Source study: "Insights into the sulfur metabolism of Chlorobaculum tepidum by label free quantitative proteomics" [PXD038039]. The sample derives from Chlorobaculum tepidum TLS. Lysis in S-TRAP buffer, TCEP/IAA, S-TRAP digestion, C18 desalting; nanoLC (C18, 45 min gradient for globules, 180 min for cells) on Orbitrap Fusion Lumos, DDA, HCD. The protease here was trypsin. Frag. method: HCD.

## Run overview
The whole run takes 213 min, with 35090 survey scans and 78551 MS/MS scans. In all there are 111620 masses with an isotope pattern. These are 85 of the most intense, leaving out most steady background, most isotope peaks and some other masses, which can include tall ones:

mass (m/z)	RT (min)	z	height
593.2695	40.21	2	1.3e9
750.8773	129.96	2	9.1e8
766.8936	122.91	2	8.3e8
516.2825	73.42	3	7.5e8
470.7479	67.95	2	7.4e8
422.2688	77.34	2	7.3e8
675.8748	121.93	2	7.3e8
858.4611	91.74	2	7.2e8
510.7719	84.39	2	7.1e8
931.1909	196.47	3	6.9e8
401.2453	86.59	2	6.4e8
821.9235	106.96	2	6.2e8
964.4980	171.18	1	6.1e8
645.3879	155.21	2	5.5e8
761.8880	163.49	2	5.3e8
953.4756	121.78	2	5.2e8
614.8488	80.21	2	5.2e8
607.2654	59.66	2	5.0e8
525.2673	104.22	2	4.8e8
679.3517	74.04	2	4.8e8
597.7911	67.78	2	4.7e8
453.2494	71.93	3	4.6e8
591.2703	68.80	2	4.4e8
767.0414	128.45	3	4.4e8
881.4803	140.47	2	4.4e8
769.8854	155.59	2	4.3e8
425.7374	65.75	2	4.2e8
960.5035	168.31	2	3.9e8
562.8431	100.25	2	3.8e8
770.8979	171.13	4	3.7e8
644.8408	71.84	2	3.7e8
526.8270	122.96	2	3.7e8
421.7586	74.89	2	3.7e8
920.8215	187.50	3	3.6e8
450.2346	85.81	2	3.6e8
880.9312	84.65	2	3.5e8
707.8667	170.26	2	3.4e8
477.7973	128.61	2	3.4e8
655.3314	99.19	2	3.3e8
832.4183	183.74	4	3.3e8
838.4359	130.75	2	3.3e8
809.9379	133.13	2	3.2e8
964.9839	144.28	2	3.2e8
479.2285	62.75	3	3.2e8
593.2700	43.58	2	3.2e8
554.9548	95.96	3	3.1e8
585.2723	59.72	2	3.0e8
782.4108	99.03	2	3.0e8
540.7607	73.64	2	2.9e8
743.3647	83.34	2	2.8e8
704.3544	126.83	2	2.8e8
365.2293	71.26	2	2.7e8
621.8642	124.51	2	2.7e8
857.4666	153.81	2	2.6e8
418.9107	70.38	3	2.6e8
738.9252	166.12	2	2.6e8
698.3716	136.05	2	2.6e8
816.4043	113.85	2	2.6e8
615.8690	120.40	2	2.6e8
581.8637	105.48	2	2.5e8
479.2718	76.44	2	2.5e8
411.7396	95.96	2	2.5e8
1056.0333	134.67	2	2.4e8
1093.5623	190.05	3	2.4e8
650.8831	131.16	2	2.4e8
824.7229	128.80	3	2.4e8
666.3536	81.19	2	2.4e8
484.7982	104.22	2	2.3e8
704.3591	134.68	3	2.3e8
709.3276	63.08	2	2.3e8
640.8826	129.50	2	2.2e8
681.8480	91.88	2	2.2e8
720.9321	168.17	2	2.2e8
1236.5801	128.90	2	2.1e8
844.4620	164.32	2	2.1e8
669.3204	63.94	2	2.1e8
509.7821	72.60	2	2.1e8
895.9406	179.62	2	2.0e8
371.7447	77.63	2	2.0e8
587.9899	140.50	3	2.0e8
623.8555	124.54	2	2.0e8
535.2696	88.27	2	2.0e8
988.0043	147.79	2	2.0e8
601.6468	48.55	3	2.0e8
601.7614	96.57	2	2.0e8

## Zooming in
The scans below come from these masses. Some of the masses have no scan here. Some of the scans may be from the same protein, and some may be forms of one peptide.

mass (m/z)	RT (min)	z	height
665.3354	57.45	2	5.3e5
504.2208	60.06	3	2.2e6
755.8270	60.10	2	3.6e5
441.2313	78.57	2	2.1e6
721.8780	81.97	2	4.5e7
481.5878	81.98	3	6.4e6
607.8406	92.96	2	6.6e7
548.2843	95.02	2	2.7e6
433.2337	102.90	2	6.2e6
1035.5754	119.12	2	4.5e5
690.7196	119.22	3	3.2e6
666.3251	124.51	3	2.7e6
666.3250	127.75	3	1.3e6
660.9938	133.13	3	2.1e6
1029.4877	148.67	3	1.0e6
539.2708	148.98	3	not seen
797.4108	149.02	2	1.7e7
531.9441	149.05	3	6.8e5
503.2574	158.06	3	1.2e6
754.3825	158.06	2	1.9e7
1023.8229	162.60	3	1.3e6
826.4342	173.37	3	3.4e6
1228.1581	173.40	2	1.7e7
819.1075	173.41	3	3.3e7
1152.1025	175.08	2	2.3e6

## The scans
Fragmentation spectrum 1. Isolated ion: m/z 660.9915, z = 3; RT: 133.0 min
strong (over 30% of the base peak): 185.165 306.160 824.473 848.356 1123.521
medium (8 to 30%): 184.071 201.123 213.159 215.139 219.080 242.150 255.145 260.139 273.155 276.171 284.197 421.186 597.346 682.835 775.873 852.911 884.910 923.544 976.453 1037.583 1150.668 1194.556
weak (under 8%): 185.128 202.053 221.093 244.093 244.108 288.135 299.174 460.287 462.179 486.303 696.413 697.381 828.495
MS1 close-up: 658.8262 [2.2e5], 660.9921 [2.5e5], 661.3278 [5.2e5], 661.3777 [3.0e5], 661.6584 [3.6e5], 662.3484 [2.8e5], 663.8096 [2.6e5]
ID: VIAM[Oxidation]WGLAFKPNTDDMR, 99%
Ions assigned:
306.16,y2+
421.19,y3+
848.36,y7+
976.45,y8+
1123.52,y9+
1194.56,y10+
682.84,y12++
775.87,y13++
884.91,y15++
213.16,b2+
284.20,b3+
852.91,y15-CH4SO++
185.17,a2+
185.13,int IA
219.08,int AM[Oxidation]
242.15,int GLA
244.11,int WG
276.17,int FK
462.18,int AM[Oxidation]WG
Likely co-fragmented peptide: GSGVTWDQLNVGAVHLTAR (3+, m/z 661.01): y4+ 460.29, y5+ 597.35, y6+ 696.41, y8+ 824.47, y9+ 923.54, y10+ 1037.58, y11+ 1150.67

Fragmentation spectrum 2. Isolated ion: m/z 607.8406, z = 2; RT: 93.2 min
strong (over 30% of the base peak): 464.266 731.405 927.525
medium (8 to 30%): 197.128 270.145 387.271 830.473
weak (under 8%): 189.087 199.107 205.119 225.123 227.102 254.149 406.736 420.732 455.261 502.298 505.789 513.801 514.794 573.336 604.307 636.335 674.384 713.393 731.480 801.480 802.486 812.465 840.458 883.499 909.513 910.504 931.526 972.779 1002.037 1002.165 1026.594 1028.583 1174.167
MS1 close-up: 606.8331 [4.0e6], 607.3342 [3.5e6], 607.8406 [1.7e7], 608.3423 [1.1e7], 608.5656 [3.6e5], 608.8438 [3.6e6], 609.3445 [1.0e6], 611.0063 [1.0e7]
ID: STVPVGTADLVR, 99%
Ions assigned:
387.27,y3+
502.30,y4+
573.34,y5+
674.38,y6+
731.41,y7+
830.47,y8+
927.53,y9+
464.27,y9++
1026.59,y10+
513.80,y10++
189.09,b2+
812.47,y8-H2O+
406.74,y8-H2O++
909.51,y9-H2O+
910.50,y9-NH3+
455.26,y9-H2O++
270.15,b3-H2O+
197.13,int VP
254.15,int PVG

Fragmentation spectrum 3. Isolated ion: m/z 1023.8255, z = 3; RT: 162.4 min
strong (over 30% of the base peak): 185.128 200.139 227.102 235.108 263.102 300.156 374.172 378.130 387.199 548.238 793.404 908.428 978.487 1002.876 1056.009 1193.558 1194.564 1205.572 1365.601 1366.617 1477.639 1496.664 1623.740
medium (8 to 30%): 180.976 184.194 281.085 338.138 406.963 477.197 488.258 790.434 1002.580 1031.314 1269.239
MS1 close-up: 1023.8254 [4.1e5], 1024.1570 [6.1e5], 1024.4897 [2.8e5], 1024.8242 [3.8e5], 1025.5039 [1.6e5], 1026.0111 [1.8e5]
ID: AIDFDVVSNPEFLKEGDAVDDFMKPDR, 90%
Ions assigned:
387.20,y3+
793.40,y6+
908.43,y7+
1193.56,y10+
1365.60,y12+
185.13,b2+
300.16,b3+
1477.64,y13-NH3+
374.17,int PEF
378.13,int DFD
477.20,int DFDV
1194.56,y10+ 13C

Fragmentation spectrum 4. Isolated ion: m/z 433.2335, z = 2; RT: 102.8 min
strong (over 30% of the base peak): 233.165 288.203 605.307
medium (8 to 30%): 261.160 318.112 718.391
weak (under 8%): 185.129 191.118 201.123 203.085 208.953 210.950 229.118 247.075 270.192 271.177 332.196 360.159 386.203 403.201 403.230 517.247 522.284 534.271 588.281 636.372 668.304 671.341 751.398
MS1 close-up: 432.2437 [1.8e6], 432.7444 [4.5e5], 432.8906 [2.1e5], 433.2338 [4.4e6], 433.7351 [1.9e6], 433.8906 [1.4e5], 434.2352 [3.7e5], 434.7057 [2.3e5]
ID: FIAMDIR, 99%
Ions assigned:
288.20,y2+
403.23,y3+
534.27,y4+
605.31,y5+
718.39,y6+
261.16,b2+
332.20,b3+
270.19,y2-H2O+
271.18,y2-NH3+
386.20,y3-NH3+
517.25,y4-NH3+
588.28,y5-NH3+
233.17,a2+
185.13,int IA
201.12,int DI-CO
203.09,int AM
229.12,int DI
247.08,int MD
318.11,int AMD
360.16,int MDI

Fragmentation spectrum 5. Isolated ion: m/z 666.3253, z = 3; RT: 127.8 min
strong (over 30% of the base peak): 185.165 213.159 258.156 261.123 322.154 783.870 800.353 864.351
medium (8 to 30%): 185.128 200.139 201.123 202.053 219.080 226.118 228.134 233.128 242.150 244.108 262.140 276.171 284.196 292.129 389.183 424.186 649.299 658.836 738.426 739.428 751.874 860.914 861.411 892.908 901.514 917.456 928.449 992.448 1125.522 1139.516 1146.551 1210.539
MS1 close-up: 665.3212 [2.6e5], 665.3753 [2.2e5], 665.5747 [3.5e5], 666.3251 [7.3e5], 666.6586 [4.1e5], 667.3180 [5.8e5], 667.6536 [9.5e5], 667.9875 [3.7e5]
Compared with scan 1, the neutral mass is about 16.00 Da heavier. Shared peaks include that scan's b2+ and b3+. Shifted by that mass, divided by the ion's charge: scan 1's y2+ to 322.15, y7+ to 864.35, y8+ to 992.45, y9+ to 1139.52, y13++ to 783.87.
ID: VIAM[Oxidation]WGLAFKPNTDDM[Oxidation]R, 99%
Ions assigned:
322.15,y2+
864.35,y7+
992.45,y8+
1139.52,y9+
783.87,y13++
892.91,y15++
213.16,b2+
284.20,b3+
258.16,y2-CH4SO+
800.35,y7-CH4SO+
928.45,y8-CH4SO+
1146.55,y10-CH4SO+
751.87,y13-CH4SO++
860.91,y15-CH4SO++
185.17,a2+
242.15,int GLA
861.41,y15-CH4SO++ 13C

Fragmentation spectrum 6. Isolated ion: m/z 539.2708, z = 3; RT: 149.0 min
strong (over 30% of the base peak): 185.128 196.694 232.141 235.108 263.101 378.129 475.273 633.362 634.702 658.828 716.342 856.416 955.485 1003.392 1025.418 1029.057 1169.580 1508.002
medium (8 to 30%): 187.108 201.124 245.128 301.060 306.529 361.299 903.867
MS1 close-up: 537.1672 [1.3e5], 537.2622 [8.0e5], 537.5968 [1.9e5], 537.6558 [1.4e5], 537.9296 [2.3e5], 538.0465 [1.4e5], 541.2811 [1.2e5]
ID: AIDFDVVSNPEFLK and a sodium ion in place of a proton (+21.982 Da), position not fixed by the fragments, 40% or another sequence or form, 60%
Ions assigned:
856.42,y7+
955.49,y8+
1169.58,y10+
658.83,y11++
716.34,y12++
185.13,b2+
378.13,int DFD

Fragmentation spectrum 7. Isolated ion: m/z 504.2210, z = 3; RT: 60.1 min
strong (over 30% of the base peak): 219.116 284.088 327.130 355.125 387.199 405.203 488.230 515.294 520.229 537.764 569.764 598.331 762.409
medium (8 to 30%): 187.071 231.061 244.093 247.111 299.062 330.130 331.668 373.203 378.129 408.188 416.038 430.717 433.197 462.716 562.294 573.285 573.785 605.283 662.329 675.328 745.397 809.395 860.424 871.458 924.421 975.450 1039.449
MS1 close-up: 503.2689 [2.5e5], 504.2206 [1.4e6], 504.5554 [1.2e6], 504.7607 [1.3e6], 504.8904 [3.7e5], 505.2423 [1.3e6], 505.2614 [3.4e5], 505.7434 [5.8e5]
ID: EGDAVDDFM[Oxidation]KPDR, 99%
Ions assigned:
387.20,y3+
515.29,y4+
662.33,y5+
331.67,y5++
809.40,y6+
405.20,y6++
924.42,y7+
462.72,y7++
1039.45,y8+
520.23,y8++
569.76,y9++
605.28,y10++
187.07,b2+
598.33,y5-CH4SO+
745.40,y6-CH4SO+
373.20,y6-CH4SO++
860.42,y7-CH4SO+
430.72,y7-CH4SO++
975.45,y8-CH4SO+
488.23,y8-CH4SO++
537.76,y9-CH4SO++
573.29,y10-CH4SO++
284.09,b3-H2O+
355.13,b4-H2O+
231.06,int DD
244.09,int GDA
330.13,int VDD
378.13,int DDF
573.79,y10-CH4SO++ 13C

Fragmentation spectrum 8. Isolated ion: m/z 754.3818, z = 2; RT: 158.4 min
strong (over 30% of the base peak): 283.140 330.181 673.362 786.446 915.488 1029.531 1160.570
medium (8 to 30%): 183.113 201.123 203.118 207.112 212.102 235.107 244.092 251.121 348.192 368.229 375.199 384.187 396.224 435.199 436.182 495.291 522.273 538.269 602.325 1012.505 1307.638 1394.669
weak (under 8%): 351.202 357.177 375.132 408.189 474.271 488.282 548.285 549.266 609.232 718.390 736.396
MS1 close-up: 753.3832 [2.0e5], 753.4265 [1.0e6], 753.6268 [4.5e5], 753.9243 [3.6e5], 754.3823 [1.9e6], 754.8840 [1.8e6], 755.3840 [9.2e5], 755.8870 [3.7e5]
ID: ISFMNEIANIAER, 99%
Ions assigned:
375.20,y3+
488.28,y4+
602.33,y5+
673.36,y6+
786.45,y7+
915.49,y8+
1029.53,y9+
1160.57,y10+
1307.64,y11+
1394.67,y12+
201.12,b2+
348.19,b3+
1012.51,y9-NH3+
183.11,b2-H2O+
330.18,b3-H2O+
207.11,int SF-CO
235.11,int SF
244.09,int NE
357.18,int NEI
375.13,int MNE

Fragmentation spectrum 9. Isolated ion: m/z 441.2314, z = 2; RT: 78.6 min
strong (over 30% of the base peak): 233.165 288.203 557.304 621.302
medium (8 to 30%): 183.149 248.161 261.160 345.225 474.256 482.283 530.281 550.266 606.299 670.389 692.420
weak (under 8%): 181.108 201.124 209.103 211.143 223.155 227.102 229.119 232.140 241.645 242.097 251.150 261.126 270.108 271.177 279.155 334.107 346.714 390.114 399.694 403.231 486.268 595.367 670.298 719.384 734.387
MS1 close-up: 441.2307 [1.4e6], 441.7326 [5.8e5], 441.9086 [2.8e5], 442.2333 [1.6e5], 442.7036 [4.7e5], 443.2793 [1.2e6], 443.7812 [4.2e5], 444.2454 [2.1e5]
Relative to scan 4, this peptide measures about 16.00 Da heavier. Shared peaks include scan 4's b2+, y2+ and y3+. Shifted by that mass: that scan's y4+ to 550.27, y5+ to 621.30, y6+ to 734.39.
ID: FIAM[Oxidation]DIR, 99%
Ions assigned:
288.20,y2+
403.23,y3+
550.27,y4+
621.30,y5+
734.39,y6+
261.16,b2+
271.18,y2-NH3+
486.27,y4-CH4SO+
557.30,y5-CH4SO+
670.39,y6-CH4SO+
233.17,a2+
201.12,int DI-CO
229.12,int DI
334.11,int AM[Oxidation]D
Likely co-fragmented peptide: QGESSVHATATPLHLGR (4+, m/z 440.98): y2+ 232.14, y3+ 345.23, y4+ 482.28, y5+ 595.37, y6+ 692.42

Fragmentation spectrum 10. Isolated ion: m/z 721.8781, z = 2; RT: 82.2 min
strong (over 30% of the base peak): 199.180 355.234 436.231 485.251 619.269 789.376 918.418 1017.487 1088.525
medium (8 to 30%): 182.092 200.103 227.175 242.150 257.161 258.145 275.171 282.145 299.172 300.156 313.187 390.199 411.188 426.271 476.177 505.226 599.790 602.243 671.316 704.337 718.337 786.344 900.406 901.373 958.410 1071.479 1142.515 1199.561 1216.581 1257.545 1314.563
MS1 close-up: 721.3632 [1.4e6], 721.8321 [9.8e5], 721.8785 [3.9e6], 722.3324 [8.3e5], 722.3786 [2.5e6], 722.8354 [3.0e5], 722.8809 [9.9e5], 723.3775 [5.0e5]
ID: ILQAVEAVNDDQK, 99%
Ions assigned:
275.17,y2+
390.20,y3+
505.23,y4+
619.27,y5+
718.34,y6+
789.38,y7+
918.42,y8+
1017.49,y9+
1088.53,y10+
1216.58,y11+
227.18,b2+
355.23,b3+
426.27,b4+
257.16,y2-H2O+
258.15,y2-NH3+
602.24,y5-NH3+
900.41,y8-H2O+
1199.56,y11-NH3+
599.79,y11-H2O++
199.18,a2+
200.10,int QA
242.15,int LQ
282.15,int AVE-H2O
299.17,int QAV
300.16,int AVE
313.19,int LQA

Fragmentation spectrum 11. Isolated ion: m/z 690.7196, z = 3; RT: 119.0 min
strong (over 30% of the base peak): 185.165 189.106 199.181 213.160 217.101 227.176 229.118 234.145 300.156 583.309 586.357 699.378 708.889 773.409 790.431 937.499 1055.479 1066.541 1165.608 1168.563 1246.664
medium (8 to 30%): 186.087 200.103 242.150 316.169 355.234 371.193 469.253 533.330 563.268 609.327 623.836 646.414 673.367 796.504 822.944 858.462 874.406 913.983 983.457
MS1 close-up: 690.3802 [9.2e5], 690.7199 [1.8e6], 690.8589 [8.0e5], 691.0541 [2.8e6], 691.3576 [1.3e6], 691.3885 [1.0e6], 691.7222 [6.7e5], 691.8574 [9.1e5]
Against scan 10, the neutral mass is about 627.40 Da heavier. Recurring here: that scan's b2+ and b3+. Shifted by that mass: that scan's y5+ to 1246.66 (y11+ here).
ID: ILQAVEAVNDDQKLSLVSK, 99%
Ions assigned:
234.15,y2+
533.33,y5+
646.41,y6+
1246.66,y11+
623.84,y11++
673.37,y12++
708.89,y13++
773.41,y14++
822.94,y15++
858.46,y16++
227.18,b2+
355.23,b3+
913.98,y17-NH3++
199.18,a2+
300.16,int AVE
371.19,int AVEA

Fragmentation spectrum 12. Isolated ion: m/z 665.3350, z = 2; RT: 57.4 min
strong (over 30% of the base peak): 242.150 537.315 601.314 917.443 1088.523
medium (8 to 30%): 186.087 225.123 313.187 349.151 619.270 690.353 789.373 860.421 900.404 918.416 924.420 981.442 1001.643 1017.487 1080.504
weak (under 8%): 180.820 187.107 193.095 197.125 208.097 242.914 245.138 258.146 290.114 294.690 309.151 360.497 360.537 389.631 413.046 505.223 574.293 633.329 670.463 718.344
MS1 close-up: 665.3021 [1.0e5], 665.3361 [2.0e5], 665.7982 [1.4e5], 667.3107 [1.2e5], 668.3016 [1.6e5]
Against scan 10, this peptide measures about 113.09 Da lighter. Recurring here: scan 10's y4+, y5+, y6+, y7+, y8+, y9+ and y10+. Shifted by that mass: scan 10's b3+ to 242.15 (b2+ here), b4+ to 313.19 (b3+ here).
ID: LQAVEAVNDDQK, 99%
Ions assigned:
505.22,y4+
619.27,y5+
718.34,y6+
789.37,y7+
918.42,y8+
1017.49,y9+
1088.52,y10+
242.15,b2+
313.19,b3+
258.15,y2-NH3+
900.40,y8-H2O+
225.12,b2-NH3+

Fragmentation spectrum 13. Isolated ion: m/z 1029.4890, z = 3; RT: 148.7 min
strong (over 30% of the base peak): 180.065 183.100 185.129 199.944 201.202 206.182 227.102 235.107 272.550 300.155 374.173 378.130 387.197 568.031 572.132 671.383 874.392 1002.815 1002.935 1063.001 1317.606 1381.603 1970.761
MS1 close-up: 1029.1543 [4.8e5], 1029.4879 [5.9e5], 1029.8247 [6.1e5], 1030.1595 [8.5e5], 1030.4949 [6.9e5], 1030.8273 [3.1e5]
ID: AIDFDVVSNPEFLKEGDAVDDFM[Oxidation]KPDR with an M+1 precursor, 60% or another sequence or form, 40%
Ions assigned:
387.20,y3+
1381.60,y12+
1063.00,y18++
185.13,b2+
300.16,b3+
1317.61,b12-NH3+
374.17,int PEF
378.13,int DFD

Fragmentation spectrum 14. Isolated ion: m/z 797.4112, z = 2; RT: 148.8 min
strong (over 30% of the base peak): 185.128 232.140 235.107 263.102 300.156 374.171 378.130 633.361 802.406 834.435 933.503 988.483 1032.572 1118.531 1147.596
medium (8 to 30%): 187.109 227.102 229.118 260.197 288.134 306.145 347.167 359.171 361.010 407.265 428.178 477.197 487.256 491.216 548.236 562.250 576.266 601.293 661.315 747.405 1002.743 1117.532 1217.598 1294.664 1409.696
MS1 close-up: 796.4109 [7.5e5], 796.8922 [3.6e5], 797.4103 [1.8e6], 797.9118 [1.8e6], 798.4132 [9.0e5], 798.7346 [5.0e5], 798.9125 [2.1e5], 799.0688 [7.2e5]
ID: AIDFDVVSNPEFLK, 99%
Ions assigned:
260.20,y2+
407.27,y3+
633.36,y5+
747.41,y6+
834.44,y7+
933.50,y8+
1032.57,y9+
1147.60,y10+
1294.66,y11+
1409.70,y12+
185.13,b2+
300.16,b3+
562.25,b5+
661.32,b6+
187.11,int VS
227.10,int PE
229.12,int ID
235.11,int DF-CO
263.10,int DF
374.17,int PEF
378.13,int DFD
428.18,int SNPE
477.20,int DFDV
487.26,int PEFL
491.22,int IDFD

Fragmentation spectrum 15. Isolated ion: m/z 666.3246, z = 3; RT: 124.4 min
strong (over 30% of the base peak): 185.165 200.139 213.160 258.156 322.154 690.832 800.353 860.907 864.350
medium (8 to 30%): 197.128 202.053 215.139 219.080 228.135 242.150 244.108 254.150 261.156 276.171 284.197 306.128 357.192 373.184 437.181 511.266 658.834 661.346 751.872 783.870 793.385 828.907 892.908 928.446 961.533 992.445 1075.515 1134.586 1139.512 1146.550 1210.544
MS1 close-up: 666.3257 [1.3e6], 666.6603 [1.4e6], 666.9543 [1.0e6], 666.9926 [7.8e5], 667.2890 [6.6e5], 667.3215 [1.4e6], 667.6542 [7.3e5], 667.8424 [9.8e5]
The same precursor as scan 5, but 3 min earlier. Shared peaks include scan 5's b2+, b3+, y2+, y7+, y8+, y9+, y13++ and y15++.
ID: VIAM[Oxidation]WGLAFKPNTDDM[Oxidation]R, 99%
Ions assigned:
322.15,y2+
437.18,y3+
864.35,y7+
992.45,y8+
1139.51,y9+
1210.54,y10+
690.83,y12++
783.87,y13++
892.91,y15++
213.16,b2+
284.20,b3+
258.16,y2-CH4SO+
373.18,y3-CH4SO+
800.35,y7-CH4SO+
928.45,y8-CH4SO+
1075.52,y9-CH4SO+
1146.55,y10-CH4SO+
658.83,y12-CH4SO++
751.87,y13-CH4SO++
860.91,y15-CH4SO++
185.17,a2+
219.08,int AM[Oxidation]
242.15,int GLA
244.11,int WG
276.17,int FK
357.19,int WGL

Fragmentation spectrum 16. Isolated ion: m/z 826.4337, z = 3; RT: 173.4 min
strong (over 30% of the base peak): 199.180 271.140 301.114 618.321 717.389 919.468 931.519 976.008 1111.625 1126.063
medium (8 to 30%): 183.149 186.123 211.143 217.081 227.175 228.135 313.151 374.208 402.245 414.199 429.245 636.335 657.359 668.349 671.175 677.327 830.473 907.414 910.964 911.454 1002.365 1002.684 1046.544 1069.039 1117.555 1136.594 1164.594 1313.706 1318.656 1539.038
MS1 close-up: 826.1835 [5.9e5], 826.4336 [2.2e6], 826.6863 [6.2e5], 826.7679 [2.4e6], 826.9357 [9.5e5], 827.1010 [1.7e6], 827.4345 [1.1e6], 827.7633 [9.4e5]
ID: LLNGEIPIYEPGLDTIVSENLR with a sodium ion in place of a proton (+21.982 Da); the site is not settled, 90%
Ions assigned:
402.25,y3+
618.32,y5+
717.39,y6+
830.47,y7+
931.52,y8+
1046.54,y9+
1313.71,y12+
657.36,y12++
919.47,y16++
976.01,y17++
1069.04,y19++
1126.06,y20++
227.18,b2+
1164.59,b10+
1318.66,b12+
1117.56,y20-NH3++
199.18,a2+
1136.59,a10+
183.15,int IP-CO
211.14,int IP
217.08,int DT
228.14,int LN
301.11,int NGE
374.21,int PIY
414.20,int LNGE

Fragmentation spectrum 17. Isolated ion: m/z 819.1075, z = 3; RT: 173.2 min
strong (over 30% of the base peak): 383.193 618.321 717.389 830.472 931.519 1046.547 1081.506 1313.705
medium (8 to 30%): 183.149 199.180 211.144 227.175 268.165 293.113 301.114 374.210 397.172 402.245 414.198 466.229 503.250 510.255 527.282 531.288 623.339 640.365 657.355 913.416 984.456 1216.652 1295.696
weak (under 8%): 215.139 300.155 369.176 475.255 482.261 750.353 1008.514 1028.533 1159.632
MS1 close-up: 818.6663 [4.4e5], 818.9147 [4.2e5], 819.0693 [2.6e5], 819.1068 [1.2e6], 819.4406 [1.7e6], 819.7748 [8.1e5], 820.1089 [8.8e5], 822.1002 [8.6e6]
Compared with scan 16, this peptide measures about 21.98 Da lighter. Recurring here: scan 16's y3+, y5+, y6+, y7+, y8+, y9+, y12+ and y12++.
ID: LLNGEIPIYEPGLDTIVSENLR, 99%
Ions assigned:
402.25,y3+
531.29,y4+
618.32,y5+
717.39,y6+
830.47,y7+
931.52,y8+
1046.55,y9+
1159.63,y10+
1216.65,y11+
1313.71,y12+
657.36,y12++
227.18,b2+
527.28,b5+
640.37,b6+
1028.53,y9-H2O+
1295.70,y12-H2O+
510.26,b5-NH3+
623.34,b6-NH3+
199.18,a2+
183.15,int IP-CO
211.14,int IP
215.14,int TI
268.17,int PGL
293.11,int YE
300.16,int GEI
301.11,int NGE
374.21,int PIY
383.19,int PGLD
414.20,int LNGE
503.25,int PIYE

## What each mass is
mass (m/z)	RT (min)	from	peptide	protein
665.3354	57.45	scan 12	LQAVEAVNDDQK	UDP-glucose 6-dehydrogenase (Q8KD77)
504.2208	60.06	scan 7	EGDAVDDFM[Oxidation]KPDR	UDP-glucose 6-dehydrogenase (Q8KD77)
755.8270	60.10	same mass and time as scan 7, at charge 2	EGDAVDDFM[Oxidation]KPDR	UDP-glucose 6-dehydrogenase (Q8KD77)
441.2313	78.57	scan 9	FIAM[Oxidation]DIR	UDP-glucose 6-dehydrogenase (Q8KD77)
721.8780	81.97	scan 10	ILQAVEAVNDDQK	UDP-glucose 6-dehydrogenase (Q8KD77)
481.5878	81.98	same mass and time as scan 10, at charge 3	ILQAVEAVNDDQK	UDP-glucose 6-dehydrogenase (Q8KD77)
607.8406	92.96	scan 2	STVPVGTADLVR	UDP-glucose 6-dehydrogenase (Q8KD77)
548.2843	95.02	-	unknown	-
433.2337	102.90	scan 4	FIAMDIR	UDP-glucose 6-dehydrogenase (Q8KD77)
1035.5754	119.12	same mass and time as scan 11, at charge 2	ILQAVEAVNDDQKLSLVSK	UDP-glucose 6-dehydrogenase (Q8KD77)
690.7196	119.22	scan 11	ILQAVEAVNDDQKLSLVSK	UDP-glucose 6-dehydrogenase (Q8KD77)
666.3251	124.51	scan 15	VIAM[Oxidation]WGLAFKPNTDDM[Oxidation]R	UDP-glucose 6-dehydrogenase (Q8KD77)
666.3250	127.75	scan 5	VIAM[Oxidation]WGLAFKPNTDDM[Oxidation]R	UDP-glucose 6-dehydrogenase (Q8KD77)
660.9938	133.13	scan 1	VIAM[Oxidation]WGLAFKPNTDDMR	UDP-glucose 6-dehydrogenase (Q8KD77)
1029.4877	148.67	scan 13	AIDFDVVSNPEFLKEGDAVDDFM[Oxidation]KPDR with an M+1 precursor (uncertain)	UDP-glucose 6-dehydrogenase (Q8KD77), if the peptide is right
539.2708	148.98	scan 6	AIDFDVVSNPEFLK + a sodium ion in place of a proton (+21.982 Da) (site open) (only a guess)	UDP-glucose 6-dehydrogenase (Q8KD77), if the peptide is right
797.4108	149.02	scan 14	AIDFDVVSNPEFLK	UDP-glucose 6-dehydrogenase (Q8KD77)
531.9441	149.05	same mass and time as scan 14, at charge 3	AIDFDVVSNPEFLK	UDP-glucose 6-dehydrogenase (Q8KD77)
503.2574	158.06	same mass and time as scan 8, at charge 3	ISFMNEIANIAER	UDP-glucose 6-dehydrogenase (Q8KD77)
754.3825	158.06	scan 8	ISFMNEIANIAER	UDP-glucose 6-dehydrogenase (Q8KD77)
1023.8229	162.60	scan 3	AIDFDVVSNPEFLKEGDAVDDFMKPDR	UDP-glucose 6-dehydrogenase (Q8KD77)
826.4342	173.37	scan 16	LLNGEIPIYEPGLDTIVSENLR with a sodium ion in place of a proton (+21.982 Da) (unlocalised)	UDP-glucose 6-dehydrogenase (Q8KD77)
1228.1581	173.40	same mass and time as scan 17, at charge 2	LLNGEIPIYEPGLDTIVSENLR	UDP-glucose 6-dehydrogenase (Q8KD77)
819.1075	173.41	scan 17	LLNGEIPIYEPGLDTIVSENLR	UDP-glucose 6-dehydrogenase (Q8KD77)
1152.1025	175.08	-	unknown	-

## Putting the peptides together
- Scans 1, 2, 3, 4, 5, 7, 8, 9, 10, 11, 12, 14, 15, 16 and 17: 11 peptides of UDP-glucose 6-dehydrogenase (CT1177, Q8KD77). These scans cover residues 39-60, 120-131, 144-170, 198-204, 221-233, 287-305 and 318-334 of its 445 residues. Scans 6 and 13 may belong here too.